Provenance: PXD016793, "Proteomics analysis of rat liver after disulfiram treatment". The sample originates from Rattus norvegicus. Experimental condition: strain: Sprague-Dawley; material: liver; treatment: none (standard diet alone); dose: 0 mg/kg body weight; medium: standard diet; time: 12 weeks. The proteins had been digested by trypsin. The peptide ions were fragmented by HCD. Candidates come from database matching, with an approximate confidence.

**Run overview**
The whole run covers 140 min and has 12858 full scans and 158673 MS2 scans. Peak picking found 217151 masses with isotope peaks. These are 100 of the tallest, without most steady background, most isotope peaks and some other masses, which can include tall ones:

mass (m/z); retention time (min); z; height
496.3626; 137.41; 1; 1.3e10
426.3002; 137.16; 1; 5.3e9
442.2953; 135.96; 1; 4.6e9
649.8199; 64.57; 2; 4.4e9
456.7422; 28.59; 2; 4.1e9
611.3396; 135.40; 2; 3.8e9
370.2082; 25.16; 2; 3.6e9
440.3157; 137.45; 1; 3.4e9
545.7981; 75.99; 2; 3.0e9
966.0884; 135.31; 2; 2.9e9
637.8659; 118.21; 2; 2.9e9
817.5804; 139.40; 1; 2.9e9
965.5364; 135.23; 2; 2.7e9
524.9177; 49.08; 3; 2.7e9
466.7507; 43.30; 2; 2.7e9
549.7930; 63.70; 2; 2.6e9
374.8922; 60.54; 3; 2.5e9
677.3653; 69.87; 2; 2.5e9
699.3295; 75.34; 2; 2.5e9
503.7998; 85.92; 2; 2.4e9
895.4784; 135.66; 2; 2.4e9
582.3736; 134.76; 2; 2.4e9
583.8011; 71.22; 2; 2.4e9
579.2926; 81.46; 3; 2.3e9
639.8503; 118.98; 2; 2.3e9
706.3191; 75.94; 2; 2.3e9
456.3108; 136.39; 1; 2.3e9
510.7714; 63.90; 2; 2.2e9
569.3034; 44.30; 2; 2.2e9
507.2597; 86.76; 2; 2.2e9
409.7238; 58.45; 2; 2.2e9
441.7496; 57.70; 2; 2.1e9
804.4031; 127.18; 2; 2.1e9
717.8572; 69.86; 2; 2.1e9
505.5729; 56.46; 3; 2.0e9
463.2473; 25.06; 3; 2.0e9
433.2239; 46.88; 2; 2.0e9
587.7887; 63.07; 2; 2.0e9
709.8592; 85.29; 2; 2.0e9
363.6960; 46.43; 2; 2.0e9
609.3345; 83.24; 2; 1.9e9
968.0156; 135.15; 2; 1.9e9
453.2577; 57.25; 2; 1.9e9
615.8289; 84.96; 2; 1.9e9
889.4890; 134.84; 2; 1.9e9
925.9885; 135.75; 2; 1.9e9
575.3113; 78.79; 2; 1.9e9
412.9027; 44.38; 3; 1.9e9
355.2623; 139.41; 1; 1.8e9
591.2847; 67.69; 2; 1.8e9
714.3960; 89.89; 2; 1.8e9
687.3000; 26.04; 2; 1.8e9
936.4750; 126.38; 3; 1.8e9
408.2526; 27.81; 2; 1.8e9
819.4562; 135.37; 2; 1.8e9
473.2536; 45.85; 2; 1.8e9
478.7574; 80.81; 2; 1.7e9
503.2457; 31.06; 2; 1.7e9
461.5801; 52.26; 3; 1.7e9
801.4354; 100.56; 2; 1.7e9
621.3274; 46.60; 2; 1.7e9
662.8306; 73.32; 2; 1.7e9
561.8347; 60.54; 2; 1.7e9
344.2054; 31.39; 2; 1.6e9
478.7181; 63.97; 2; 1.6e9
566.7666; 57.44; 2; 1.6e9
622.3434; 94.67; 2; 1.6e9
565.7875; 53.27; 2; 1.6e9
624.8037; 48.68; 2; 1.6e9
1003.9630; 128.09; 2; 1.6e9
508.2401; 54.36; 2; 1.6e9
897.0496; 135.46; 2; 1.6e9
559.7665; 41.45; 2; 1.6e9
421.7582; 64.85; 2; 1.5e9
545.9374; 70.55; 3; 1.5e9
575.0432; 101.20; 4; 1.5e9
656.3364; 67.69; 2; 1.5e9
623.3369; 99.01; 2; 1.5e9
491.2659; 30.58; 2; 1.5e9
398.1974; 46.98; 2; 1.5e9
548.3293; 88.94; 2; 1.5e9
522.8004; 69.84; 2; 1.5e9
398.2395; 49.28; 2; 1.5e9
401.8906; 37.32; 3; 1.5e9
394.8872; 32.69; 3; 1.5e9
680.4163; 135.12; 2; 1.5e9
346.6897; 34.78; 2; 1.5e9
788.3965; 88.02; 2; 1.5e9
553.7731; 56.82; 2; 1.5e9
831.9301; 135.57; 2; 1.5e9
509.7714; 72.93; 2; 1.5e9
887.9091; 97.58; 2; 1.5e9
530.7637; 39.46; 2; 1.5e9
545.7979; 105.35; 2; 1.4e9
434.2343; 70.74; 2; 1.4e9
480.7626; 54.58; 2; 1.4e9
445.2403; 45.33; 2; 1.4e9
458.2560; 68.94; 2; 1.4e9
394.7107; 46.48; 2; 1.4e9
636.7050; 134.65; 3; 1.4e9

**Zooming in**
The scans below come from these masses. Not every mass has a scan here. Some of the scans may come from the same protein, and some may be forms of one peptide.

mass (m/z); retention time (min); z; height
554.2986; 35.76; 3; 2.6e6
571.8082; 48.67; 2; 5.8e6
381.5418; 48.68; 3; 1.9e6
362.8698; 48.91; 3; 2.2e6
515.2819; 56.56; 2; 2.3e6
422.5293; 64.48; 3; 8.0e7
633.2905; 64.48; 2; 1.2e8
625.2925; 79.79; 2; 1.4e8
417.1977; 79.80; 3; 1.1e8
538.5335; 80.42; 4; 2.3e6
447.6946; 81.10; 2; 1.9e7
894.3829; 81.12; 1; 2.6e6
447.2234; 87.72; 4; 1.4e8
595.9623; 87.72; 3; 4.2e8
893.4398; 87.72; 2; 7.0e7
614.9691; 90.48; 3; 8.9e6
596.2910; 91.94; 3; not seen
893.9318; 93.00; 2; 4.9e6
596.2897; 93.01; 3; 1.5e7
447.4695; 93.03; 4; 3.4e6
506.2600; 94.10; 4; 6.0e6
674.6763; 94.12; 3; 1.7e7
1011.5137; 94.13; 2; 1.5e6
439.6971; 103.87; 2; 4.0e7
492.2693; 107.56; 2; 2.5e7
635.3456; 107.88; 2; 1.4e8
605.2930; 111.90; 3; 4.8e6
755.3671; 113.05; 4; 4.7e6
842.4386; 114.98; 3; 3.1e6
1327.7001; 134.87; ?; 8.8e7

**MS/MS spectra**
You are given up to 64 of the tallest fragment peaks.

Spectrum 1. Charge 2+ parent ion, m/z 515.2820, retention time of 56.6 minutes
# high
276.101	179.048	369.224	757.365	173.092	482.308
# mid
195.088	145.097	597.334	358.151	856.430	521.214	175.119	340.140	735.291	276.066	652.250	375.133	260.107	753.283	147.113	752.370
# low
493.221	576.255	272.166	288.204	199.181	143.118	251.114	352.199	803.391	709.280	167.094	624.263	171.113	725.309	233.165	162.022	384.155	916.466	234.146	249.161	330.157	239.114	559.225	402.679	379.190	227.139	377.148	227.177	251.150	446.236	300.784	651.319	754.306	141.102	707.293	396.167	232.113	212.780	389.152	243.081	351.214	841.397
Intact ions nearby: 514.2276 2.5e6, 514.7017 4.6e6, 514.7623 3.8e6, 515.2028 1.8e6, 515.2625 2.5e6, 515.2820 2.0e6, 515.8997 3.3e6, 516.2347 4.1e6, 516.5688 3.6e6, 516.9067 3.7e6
Potential peptides:
- LLEQEEIR, probability 0.60
- M(ox)AASRKPPR, probability 0.05
More than one sequence is compatible with the scan.
Protein: RCG34143 (Krt222, A6HIX3), if the peptide is right
Assigned peaks for the first candidate:
175.119,y1
199.181,a2
227.177,b2
288.204,y2
803.391,y6
916.466,y7
Probable co-eluting peptide: TAVC(cam)DIPPR, 2+, precursor 514.76. Ions: b2 173.092, y3 369.224, y4 482.308, y5 597.334, y6 757.365

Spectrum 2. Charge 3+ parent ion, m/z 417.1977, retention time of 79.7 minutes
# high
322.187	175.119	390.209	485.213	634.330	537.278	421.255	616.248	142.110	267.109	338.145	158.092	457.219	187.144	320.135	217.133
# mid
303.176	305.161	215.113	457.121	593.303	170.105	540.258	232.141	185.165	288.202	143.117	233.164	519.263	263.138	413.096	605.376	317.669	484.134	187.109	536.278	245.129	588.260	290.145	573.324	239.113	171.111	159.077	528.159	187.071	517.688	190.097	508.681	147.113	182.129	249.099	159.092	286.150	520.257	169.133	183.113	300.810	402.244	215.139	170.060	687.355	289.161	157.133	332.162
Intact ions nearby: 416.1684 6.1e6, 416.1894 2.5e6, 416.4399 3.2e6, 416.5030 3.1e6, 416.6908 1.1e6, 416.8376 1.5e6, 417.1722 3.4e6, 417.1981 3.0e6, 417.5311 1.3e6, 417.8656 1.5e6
Potential peptides:
- HEAFMPFSAGR, probability 0.99
Protein: Cytochrome P450 2D26 (Cyp2d26, P10634) (or a close relative)
Assigned peaks:
158.092,y1-NH3
159.077,int SA
175.119,y1
215.113,y2-NH3
217.133,int PF-CO
232.141,y2
239.113,a2
245.129,int PF
249.099,b2-H2O
267.109,b2
286.150,y3-NH3
303.176,y3
317.669,y6++
320.135,b3-H2O
332.162,int PFS
338.145,b3
390.209,y4
457.219,a4
485.213,b4
519.263,y5-H2O
537.278,y5
588.260,a5
616.248,b5
634.330,y6

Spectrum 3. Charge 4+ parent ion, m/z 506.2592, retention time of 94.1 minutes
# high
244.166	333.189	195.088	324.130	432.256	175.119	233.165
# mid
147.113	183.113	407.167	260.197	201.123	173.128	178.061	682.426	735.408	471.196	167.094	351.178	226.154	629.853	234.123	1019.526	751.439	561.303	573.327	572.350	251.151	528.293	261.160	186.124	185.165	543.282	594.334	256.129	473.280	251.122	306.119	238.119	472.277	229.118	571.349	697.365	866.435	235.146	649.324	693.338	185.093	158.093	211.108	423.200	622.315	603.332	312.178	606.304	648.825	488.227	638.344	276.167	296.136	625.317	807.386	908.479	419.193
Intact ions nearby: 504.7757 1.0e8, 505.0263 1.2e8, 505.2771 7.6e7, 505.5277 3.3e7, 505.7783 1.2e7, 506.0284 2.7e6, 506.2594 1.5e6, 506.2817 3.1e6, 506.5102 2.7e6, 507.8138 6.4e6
Potential peptides:
- NVHINDNVLHSAFEVGTR, probability 0.99
Protein: GDP-L-fucose synthase (Gfus, G3V762)
Assigned peaks:
158.093,y1-NH3
175.119,y1
186.124,a2
276.167,y2
296.136,int HSA
333.189,y3
351.178,b3
432.256,y4
543.282,y5-H2O
561.303,y5
622.315,b11++
648.825,b12-H2O++
649.324,b12-NH3++
693.338,b6
807.386,b7
866.435,y8
1019.526,b9
Probable co-eluting peptide: GHEVTVLKPSAYYVLDPK, 4+, precursor 504.78. Ions: y1 147.113, b2 195.088, y2 244.166, b3 324.130, b4 423.200, y4 472.277, y5 571.349

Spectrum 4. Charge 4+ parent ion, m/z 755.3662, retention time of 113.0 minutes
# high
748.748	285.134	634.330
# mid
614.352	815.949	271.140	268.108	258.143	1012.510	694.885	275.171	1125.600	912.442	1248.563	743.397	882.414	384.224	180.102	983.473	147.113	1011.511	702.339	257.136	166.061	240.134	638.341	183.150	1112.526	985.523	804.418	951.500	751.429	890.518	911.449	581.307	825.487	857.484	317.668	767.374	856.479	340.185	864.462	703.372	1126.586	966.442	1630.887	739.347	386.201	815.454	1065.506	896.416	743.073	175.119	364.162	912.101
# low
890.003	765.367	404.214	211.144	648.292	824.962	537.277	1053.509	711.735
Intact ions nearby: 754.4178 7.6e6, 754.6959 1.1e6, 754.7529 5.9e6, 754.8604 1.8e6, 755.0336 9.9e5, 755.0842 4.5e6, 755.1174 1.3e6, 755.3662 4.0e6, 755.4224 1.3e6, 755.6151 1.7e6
Potential peptides:
- FHPEHFLDAQGNFVKHEAFMPFSAGR via the M+2 peak, probability 0.85
Protein: Cytochrome P450 2D26 (Cyp2d26, P10634) (or a close relative)
Assigned peaks:
175.119,y1
257.136,a2
285.134,b2
317.668,y6++
364.162,int HPE
537.277,y5
634.330,y6
648.292,b5
702.339,b18+++
739.347,int PEHFLD
765.367,y7
911.449,y24+++
912.442,y8
966.442,y9-NH3
983.473,y9
1112.526,y10

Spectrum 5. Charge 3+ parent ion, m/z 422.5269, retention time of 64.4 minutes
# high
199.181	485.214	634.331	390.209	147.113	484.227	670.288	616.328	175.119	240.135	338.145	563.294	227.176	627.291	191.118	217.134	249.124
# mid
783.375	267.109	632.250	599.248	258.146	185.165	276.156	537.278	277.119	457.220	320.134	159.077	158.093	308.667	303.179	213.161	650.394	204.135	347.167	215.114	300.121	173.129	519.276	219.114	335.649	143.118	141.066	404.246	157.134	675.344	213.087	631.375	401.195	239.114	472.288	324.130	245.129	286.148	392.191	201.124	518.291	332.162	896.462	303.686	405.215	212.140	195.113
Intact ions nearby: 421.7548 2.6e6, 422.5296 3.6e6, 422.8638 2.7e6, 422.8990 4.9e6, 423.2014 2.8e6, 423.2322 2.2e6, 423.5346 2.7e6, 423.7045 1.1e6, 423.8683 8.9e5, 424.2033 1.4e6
Relative to scan 2, this peptide measures about 15.99 Da heavier. Shared peaks include that scan's b2, b3, b4, y1, y3, y4, y5 and y6. Shifted by that mass: scan 2's b5 to 632.250.
Potential peptides:
- HEAFM(ox)PFSAGR, probability 0.90
Protein: Cytochrome P450 2D26 (Cyp2d26, P10634) (or a close relative)
Assigned peaks:
158.093,y1-NH3
175.119,y1
215.114,y2-NH3
239.114,a2
267.109,b2
286.148,y3-NH3
303.179,y3
308.667,y6-H2O++
320.134,b3-H2O
332.162,int PFS
338.145,b3
390.209,y4
401.195,parent-CH4SO+++
457.220,a4
485.214,b4
537.278,y5
632.250,b5
634.331,y6

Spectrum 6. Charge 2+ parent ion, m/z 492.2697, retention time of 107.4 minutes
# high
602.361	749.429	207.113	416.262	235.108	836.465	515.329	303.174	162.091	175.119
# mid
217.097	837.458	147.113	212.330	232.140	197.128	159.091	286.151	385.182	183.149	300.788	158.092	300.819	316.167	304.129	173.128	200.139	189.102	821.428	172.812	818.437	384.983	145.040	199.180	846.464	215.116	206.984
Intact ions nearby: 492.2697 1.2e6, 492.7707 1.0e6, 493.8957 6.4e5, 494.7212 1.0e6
Potential peptides:
- FSFSVLAGR, probability 0.99
Protein: Cytochrome P450 2D26 (Cyp2d26, P10634)
Assigned peaks:
158.092,y1-NH3
175.119,y1
207.113,a2
215.116,y2-NH3
217.097,b2-H2O
232.140,y2
235.108,b2
286.151,y3-NH3
303.174,y3
416.262,y4
515.329,y5
602.361,y6
749.429,y7
836.465,y8

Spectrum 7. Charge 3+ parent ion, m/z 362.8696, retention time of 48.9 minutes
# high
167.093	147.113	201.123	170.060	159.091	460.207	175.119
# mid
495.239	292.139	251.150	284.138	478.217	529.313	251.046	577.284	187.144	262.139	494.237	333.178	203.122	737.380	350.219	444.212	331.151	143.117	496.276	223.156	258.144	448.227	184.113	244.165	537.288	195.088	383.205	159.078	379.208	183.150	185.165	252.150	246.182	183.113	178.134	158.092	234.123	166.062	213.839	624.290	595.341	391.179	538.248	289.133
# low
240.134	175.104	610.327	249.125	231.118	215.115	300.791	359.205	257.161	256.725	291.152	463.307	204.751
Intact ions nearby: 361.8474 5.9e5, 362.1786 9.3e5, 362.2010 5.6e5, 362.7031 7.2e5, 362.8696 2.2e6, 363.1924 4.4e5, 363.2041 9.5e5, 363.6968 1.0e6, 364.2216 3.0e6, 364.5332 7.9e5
Potential peptides:
- VLHLYQGEK, probability 0.90
Protein: Constitutive coactivator of peroxisome proliferator-activated receptor gamma (Fam120b, A0A0G2K8J8)
Assigned peaks:
147.113,y1
167.093,y3++
185.165,a2
231.118,y4++
258.144,y2-H2O
333.178,y3
350.219,b3
444.212,y4-NH3
463.307,b4
624.290,y5
737.380,y6

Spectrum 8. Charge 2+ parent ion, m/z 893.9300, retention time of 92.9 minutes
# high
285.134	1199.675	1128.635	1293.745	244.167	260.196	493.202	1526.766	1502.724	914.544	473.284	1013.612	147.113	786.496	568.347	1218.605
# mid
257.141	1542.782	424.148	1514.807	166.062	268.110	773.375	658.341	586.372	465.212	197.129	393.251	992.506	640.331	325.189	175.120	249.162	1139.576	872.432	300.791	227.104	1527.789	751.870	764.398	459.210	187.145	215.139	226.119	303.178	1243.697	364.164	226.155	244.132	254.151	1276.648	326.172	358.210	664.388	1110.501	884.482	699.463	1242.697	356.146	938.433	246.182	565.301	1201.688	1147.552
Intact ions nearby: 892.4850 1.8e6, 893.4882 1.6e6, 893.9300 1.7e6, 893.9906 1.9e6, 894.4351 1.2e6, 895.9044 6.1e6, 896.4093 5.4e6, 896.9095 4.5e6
Potential peptides:
- FHPEHFLDAQGN(deam)FVK, probability 0.95
Protein: Cytochrome P450 2D26 (Cyp2d26, P10634) (or a close relative)
Assigned peaks:
147.113,y1
246.182,y2
257.141,a2
285.134,b2
364.164,int HPE
393.251,y3
565.301,y5
751.870,y13++
764.398,y7
992.506,y9
1139.576,y10
1276.648,y11
1502.724,y13

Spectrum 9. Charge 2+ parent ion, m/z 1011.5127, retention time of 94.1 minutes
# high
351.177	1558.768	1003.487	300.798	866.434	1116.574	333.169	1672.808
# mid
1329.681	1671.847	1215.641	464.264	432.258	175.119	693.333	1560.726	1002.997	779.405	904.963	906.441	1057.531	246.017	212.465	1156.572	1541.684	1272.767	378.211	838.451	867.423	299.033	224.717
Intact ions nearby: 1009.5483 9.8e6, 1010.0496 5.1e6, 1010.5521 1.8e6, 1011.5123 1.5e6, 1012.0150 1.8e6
The same neutral mass as scan 3, at another charge and at about the same time. The peaks in common include that scan's b3, b6, y1, y4 and y8.
Potential peptides:
- NVHINDNVLHSAFEVGTR, probability 0.99
Protein: GDP-L-fucose synthase (Gfus, G3V762)
Assigned peaks:
175.119,y1
333.169,b3-H2O
351.177,b3
432.258,y4
464.264,b4
693.333,b6
779.405,y7
866.434,y8
904.963,y16++
906.441,b8
1002.997,parent-NH3++
1003.487,y9
1116.574,y10
1156.572,b10
1215.641,y11
1329.681,y12
1558.768,y14
1671.847,y15
1672.808,b15-NH3

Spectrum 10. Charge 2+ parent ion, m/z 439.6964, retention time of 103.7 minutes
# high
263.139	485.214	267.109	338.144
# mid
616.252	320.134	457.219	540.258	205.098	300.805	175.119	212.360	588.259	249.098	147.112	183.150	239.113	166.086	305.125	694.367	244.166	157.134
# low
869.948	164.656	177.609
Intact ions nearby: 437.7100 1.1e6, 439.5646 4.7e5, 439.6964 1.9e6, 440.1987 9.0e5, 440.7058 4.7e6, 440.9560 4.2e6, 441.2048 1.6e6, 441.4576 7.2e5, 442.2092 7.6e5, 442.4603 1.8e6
Compared with scan 2, this peptide measures about 371.19 Da lighter. Recurring here: scan 2's b2, b3, b4 and b5. Shifted by that mass: that scan's y5 to 166.086 (y1 here), y6 to 263.139 (y2 here).
Potential peptides:
- HEAFMPF, probability 0.98
Protein: Cytochrome P450 2D26 (Cyp2d26, P10634) (or a close relative)
Assigned peaks:
166.086,y1
239.113,a2
249.098,b2-H2O
263.139,y2
267.109,b2
320.134,b3-H2O
338.144,b3
457.219,a4
485.214,b4
588.259,a5
616.252,b5

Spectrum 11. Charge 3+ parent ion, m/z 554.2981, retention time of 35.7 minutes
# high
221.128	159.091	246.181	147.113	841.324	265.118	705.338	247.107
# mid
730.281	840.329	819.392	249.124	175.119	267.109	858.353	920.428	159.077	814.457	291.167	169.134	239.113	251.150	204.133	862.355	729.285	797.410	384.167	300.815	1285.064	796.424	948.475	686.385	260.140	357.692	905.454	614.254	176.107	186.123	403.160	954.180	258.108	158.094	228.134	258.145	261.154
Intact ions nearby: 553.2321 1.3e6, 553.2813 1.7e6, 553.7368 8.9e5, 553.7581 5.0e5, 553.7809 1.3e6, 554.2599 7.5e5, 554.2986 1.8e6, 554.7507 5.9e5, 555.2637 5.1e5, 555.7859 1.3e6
Potential peptides: not identified

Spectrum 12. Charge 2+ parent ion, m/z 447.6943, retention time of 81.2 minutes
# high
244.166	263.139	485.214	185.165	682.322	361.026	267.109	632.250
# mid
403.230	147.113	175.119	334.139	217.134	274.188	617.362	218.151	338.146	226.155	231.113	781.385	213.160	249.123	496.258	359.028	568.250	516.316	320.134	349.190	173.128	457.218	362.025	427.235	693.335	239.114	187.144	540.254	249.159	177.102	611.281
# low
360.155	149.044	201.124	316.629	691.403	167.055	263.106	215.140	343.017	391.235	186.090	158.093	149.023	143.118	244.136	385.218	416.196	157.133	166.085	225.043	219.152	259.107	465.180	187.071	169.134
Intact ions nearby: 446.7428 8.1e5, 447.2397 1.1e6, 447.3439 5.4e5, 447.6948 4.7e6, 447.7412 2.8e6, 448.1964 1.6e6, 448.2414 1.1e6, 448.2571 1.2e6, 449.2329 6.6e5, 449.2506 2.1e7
Compared with scan 10, the neutral mass is about 16.00 Da heavier. Shared peaks include that scan's b2, b3, b4, y1 and y2. Moved by the same mass: scan 10's b5 to 632.250.
Potential peptides:
- HEAFM(ox)PF, probability 0.98
Protein: Cytochrome P450 2D26 (Cyp2d26, P10634) (or a close relative)
Assigned peaks:
166.085,y1
239.114,a2
263.139,y2
267.109,b2
316.629,b5++
320.134,b3-H2O
338.146,b3
457.218,a4
485.214,b4
568.250,b5-CH4SO
632.250,b5

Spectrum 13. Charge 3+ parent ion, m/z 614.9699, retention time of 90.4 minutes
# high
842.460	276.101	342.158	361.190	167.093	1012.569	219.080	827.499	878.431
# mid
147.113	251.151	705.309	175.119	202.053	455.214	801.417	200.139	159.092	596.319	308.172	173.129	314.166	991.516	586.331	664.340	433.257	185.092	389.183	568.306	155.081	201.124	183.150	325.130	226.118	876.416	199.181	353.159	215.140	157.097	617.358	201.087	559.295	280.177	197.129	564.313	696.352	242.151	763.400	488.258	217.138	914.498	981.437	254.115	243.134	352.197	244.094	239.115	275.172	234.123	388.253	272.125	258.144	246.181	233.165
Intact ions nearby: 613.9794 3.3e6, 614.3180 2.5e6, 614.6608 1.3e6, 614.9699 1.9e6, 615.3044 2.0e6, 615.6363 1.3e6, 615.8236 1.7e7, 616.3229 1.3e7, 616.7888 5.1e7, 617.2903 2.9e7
Potential peptides:
- FH(cam)PEHFLDAQGNFVK, probability 0.50
- (cam)-FHPEHFLDAQGNFVK, probability 0.20
Positional isomers that this scan does not fully resolve.
Protein: Cytochrome P450 2D26 (Cyp2d26, P10634) (or a close relative), if the peptide is right
Assigned peaks for the first candidate:
147.113,y1
197.129,y3++
246.181,y2
314.166,a2
342.158,b2
353.159,b5++
564.313,y5
705.309,b5
763.400,y7
878.431,y8
991.516,y9

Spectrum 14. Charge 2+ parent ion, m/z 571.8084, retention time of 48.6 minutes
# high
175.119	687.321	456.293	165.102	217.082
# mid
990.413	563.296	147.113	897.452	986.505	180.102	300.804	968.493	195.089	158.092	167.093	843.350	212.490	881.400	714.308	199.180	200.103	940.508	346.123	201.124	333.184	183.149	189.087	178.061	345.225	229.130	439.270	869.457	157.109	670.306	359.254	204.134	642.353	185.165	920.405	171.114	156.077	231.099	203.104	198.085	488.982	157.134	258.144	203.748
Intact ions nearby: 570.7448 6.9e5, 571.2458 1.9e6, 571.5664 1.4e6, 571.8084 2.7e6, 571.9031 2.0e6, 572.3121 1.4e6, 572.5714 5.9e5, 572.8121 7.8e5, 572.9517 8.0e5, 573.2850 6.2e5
Potential peptides:
- RAC(cam)LGEPLAR, probability 0.99
Protein: Cytochrome P450 2D26 (Cyp2d26, P10634) (or a close relative)
Assigned peaks:
157.109,y1-H2O
158.092,y1-NH3
171.114,int LG
175.119,y1
229.130,y2-NH3
456.293,y4
563.296,parent-NH3++
642.353,y6
687.321,b6
869.457,a8
897.452,b8
968.493,b9
986.505,y9

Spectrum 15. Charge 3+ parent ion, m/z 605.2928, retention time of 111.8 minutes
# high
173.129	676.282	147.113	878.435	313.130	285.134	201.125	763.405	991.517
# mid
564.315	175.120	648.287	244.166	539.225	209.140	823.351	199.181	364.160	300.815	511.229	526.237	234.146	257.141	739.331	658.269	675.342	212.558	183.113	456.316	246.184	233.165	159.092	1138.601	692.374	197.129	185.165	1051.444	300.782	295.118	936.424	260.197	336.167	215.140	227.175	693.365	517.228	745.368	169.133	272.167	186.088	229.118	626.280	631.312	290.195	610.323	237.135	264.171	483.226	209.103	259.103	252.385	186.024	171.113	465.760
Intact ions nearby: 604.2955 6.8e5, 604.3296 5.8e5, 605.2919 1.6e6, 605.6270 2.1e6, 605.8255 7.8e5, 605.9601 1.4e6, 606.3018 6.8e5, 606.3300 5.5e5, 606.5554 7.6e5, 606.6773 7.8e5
Potential peptides:
- (fo)-FHPEHFLDAQGNFVK, probability 0.90
Protein: Cytochrome P450 2D26 (Cyp2d26, P10634) (or a close relative)
Assigned peaks:
147.113,y1
186.088,int QG
197.129,y3++
201.125,int LD-CO
229.118,int LD
246.184,y2
285.134,a2
295.118,b2-H2O
313.130,b2
364.160,int HPE
511.229,a4
517.228,b8-H2O++
526.237,b8++
539.225,b4
564.315,y5
648.287,a5
658.269,b5-H2O
675.342,y6-NH3
676.282,b5
692.374,y6
763.405,y7
823.351,b6
878.435,y8
936.424,b7
991.517,y9
1138.601,y10

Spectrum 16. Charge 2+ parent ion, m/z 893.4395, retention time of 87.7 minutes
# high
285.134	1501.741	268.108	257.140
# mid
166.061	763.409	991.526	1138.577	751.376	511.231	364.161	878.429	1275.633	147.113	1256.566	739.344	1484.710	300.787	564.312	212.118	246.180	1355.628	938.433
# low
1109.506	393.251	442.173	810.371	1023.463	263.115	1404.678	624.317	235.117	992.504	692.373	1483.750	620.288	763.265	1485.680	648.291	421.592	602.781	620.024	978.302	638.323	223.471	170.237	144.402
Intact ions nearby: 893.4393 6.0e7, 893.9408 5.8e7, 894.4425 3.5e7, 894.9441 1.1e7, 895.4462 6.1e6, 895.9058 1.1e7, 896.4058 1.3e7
Relative to scan 8, this peptide measures about 0.98 Da lighter. The peaks in common include scan 8's b2, y1, y2 and y3. Moved by the same mass: that scan's y5 to 564.312, y7 to 763.409, y9 to 991.526, y10 to 1138.577, y13 to 1501.741.
Potential peptides:
- FHPEHFLDAQGNFVK, probability 0.99
Protein: Cytochrome P450 2D26 (Cyp2d26, P10634) (or a close relative)
Assigned peaks:
147.113,y1
235.117,int HP
246.180,y2
257.140,a2
285.134,b2
364.161,int HPE
393.251,y3
511.231,b4
564.312,y5
602.781,b10-H2O++
624.317,int PEHFL
638.323,y11++
648.291,b5
692.373,y6
739.344,int PEHFLD
751.376,y13++
763.409,y7
878.429,y8
991.526,y9
1023.463,b8
1138.577,y10
1275.633,y11
1404.678,y12
1483.750,y13-H2O
1484.710,y13-NH3
1501.741,y13

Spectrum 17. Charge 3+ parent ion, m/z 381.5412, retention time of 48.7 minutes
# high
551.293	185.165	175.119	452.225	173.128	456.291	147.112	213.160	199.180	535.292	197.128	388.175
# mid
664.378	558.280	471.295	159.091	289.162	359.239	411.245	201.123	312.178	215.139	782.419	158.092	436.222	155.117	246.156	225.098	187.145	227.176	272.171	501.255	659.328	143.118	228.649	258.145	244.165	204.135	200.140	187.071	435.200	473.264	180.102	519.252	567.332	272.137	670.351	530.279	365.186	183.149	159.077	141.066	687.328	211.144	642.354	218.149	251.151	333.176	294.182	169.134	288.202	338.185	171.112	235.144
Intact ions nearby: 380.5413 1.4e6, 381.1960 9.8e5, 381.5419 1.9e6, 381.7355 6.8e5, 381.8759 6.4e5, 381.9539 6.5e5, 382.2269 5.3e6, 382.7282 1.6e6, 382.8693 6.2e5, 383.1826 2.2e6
Same neutral mass as scan 14, at another charge and at about the same time. Recurring here: that scan's b6, y1, y4 and y6.
Potential peptides:
- RAC(cam)LGEPLAR, probability 0.99
Protein: Cytochrome P450 2D26 (Cyp2d26, P10634) (or a close relative)
Assigned peaks:
158.092,y1-NH3
175.119,y1
228.649,y4++
246.156,y2
359.239,y3
388.175,b3
456.291,y4
473.264,a4
501.255,b4
558.280,b5
642.354,y6
659.328,a6
687.328,b6
Probable co-eluting peptide: VLVYGGR, 2+, precursor 382.23. Ions: b2 213.160, y3 289.162, y4 452.225, y5 551.293, y6 664.378

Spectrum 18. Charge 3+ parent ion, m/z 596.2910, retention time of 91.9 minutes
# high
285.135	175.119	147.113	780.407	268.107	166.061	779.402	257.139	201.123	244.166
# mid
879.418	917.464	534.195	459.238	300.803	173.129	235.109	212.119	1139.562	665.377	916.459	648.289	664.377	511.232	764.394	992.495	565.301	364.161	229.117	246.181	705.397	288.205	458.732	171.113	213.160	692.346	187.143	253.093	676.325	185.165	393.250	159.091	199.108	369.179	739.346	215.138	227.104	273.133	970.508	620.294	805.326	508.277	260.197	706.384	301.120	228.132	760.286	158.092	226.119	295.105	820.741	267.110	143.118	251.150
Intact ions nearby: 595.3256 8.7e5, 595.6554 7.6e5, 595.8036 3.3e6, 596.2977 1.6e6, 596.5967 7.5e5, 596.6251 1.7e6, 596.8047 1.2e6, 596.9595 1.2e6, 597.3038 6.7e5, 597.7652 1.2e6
The same neutral mass as scan 8, at another charge. Recurring here: scan 8's b2, y1, y2, y3, y5, y7, y9 and y10.
Potential peptides:
- FHPEHFLDAQGN(deam)FVK, probability 0.99
Protein: Cytochrome P450 2D26 (Cyp2d26, P10634) (or a close relative)
Assigned peaks:
147.113,y1
246.181,y2
257.139,a2
285.135,b2
364.161,int HPE
393.250,y3
508.277,y4
511.232,b4
565.301,y5
620.294,a5
648.289,b5
676.325,y6-NH3
739.346,int PEHFLD
764.394,y7
879.418,y8
992.495,y9
1139.562,y10

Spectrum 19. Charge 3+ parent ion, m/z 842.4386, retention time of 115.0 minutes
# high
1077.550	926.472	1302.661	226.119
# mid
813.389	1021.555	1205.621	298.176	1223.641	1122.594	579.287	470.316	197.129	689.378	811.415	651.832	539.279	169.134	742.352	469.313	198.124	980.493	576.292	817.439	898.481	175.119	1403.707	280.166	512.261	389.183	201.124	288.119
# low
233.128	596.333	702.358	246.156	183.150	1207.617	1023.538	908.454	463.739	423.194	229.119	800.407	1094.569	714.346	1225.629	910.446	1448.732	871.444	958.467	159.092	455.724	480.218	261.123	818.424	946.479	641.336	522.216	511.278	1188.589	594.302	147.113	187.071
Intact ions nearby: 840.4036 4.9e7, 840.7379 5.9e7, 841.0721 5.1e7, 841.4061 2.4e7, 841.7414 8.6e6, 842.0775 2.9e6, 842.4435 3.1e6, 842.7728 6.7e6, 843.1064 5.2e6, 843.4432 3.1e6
Potential peptides:
- PSTHGVYALPVTPQPYQLC(cam)AVAR, probability 0.99
Protein: Cytochrome P450 2D26 (Cyp2d26, P10634)
Assigned peaks:
169.134,int PV-CO
175.119,y1
197.129,int PV
198.124,int PQ-CO
201.124,int VT
226.119,int PQ
233.128,int PY-CO
246.156,y2
261.123,int PY
280.166,int PVT-H2O
298.176,int PVT
389.183,int QPY
423.194,b4
463.739,b9++
480.218,b5
512.261,b10++
539.279,y9++
576.292,y5
579.287,b6
651.832,y11++
689.378,y6
702.358,y12++
742.352,b7
813.389,b8
817.439,y7
898.481,a9
908.454,b9-H2O
910.446,b17-NH3++
926.472,b9
980.493,y8
1077.550,y9
1122.594,b11
1188.589,y10-NH3
1223.641,b12
1302.661,y11
1403.707,y12

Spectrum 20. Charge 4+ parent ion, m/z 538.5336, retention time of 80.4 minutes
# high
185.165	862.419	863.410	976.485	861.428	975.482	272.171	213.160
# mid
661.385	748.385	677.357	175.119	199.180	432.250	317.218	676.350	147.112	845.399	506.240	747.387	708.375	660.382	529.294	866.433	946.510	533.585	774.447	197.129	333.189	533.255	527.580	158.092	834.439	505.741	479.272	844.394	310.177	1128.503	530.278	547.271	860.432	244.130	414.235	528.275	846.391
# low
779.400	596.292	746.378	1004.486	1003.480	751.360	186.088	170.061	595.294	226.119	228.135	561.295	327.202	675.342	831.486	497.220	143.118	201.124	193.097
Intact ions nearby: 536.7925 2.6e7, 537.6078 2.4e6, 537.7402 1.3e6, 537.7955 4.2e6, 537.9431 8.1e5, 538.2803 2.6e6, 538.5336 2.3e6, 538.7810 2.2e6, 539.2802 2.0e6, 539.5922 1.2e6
Potential peptides:
- KNVHINDNVLHSAFEVGTR via the M+1 peak, probability 0.85
Protein: GDP-L-fucose synthase (Gfus, G3V762)
Assigned peaks:
158.092,y1-NH3
175.119,y1
226.119,b2-NH3
333.189,y3
432.250,y4
479.272,b4
561.295,y5
677.357,b12-H2O++
708.375,y6
779.400,y7
866.433,y8
1003.480,y9
1004.486,y9 M+1

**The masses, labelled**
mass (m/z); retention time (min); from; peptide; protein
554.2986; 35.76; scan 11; no label; -
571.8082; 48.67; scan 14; RAC(cam)LGEPLAR; Cyp2d26 (or a close relative)
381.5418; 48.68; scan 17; RAC(cam)LGEPLAR; Cyp2d26 (or a close relative)
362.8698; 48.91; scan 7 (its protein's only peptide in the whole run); VLHLYQGEK; Fam120b (rests on one peptide)
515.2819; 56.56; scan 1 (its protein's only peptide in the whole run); LLEQEEIR (uncertain); Krt222, if the peptide is right (rests on one peptide)
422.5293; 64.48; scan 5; HEAFM(ox)PFSAGR; Cyp2d26 (or a close relative)
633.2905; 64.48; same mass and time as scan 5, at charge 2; HEAFM(ox)PFSAGR; Cyp2d26 (or a close relative)
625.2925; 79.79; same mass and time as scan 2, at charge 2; HEAFMPFSAGR; Cyp2d26 (or a close relative)
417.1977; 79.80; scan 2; HEAFMPFSAGR; Cyp2d26 (or a close relative)
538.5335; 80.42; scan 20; KNVHINDNVLHSAFEVGTR via the M+1 peak; Gfus
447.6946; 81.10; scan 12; HEAFM(ox)PF; Cyp2d26 (or a close relative)
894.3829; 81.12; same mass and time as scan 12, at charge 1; HEAFM(ox)PF; Cyp2d26 (or a close relative)
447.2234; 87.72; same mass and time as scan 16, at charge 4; FHPEHFLDAQGNFVK; Cyp2d26 (or a close relative)
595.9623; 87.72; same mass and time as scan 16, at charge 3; FHPEHFLDAQGNFVK; Cyp2d26 (or a close relative)
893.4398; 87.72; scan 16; FHPEHFLDAQGNFVK; Cyp2d26 (or a close relative)
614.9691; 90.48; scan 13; FH(cam)PEHFLDAQGNFVK (uncertain); Cyp2d26 (or a close relative), if the peptide is right
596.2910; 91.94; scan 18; FHPEHFLDAQGN(deam)FVK; Cyp2d26 (or a close relative)
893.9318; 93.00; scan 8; FHPEHFLDAQGN(deam)FVK; Cyp2d26 (or a close relative)
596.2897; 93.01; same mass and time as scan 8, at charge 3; FHPEHFLDAQGN(deam)FVK; Cyp2d26 (or a close relative)
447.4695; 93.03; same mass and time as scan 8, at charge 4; FHPEHFLDAQGN(deam)FVK; Cyp2d26 (or a close relative)
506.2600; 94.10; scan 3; NVHINDNVLHSAFEVGTR; Gfus
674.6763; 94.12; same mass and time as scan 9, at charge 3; NVHINDNVLHSAFEVGTR; Gfus
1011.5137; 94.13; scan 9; NVHINDNVLHSAFEVGTR; Gfus
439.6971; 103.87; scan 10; HEAFMPF; Cyp2d26 (or a close relative)
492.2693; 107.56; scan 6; FSFSVLAGR; Cyp2d26
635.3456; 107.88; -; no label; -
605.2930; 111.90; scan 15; (fo)-FHPEHFLDAQGNFVK; Cyp2d26 (or a close relative)
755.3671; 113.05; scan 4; FHPEHFLDAQGNFVKHEAFMPFSAGR via the M+2 peak; Cyp2d26 (or a close relative)
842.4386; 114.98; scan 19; PSTHGVYALPVTPQPYQLC(cam)AVAR; Cyp2d26
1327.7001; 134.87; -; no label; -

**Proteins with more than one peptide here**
- Scans 2, 4, 5, 6, 8, 10, 12, 14, 15, 16, 17, 18 and 19: 7 peptides of Cytochrome P450 2D26 (Cyp2d26, P10634). These scans cover residues 418-453, 467-475 and 478-500 of its 500 residues. 5 of the peptides could also come from a close relative. Scan 13 may belong here too.
- Scans 3, 9 and 20: 2 peptides of GDP-L-fucose synthase (Gfus, G3V762). These scans cover residues 89-107 of its 351 residues.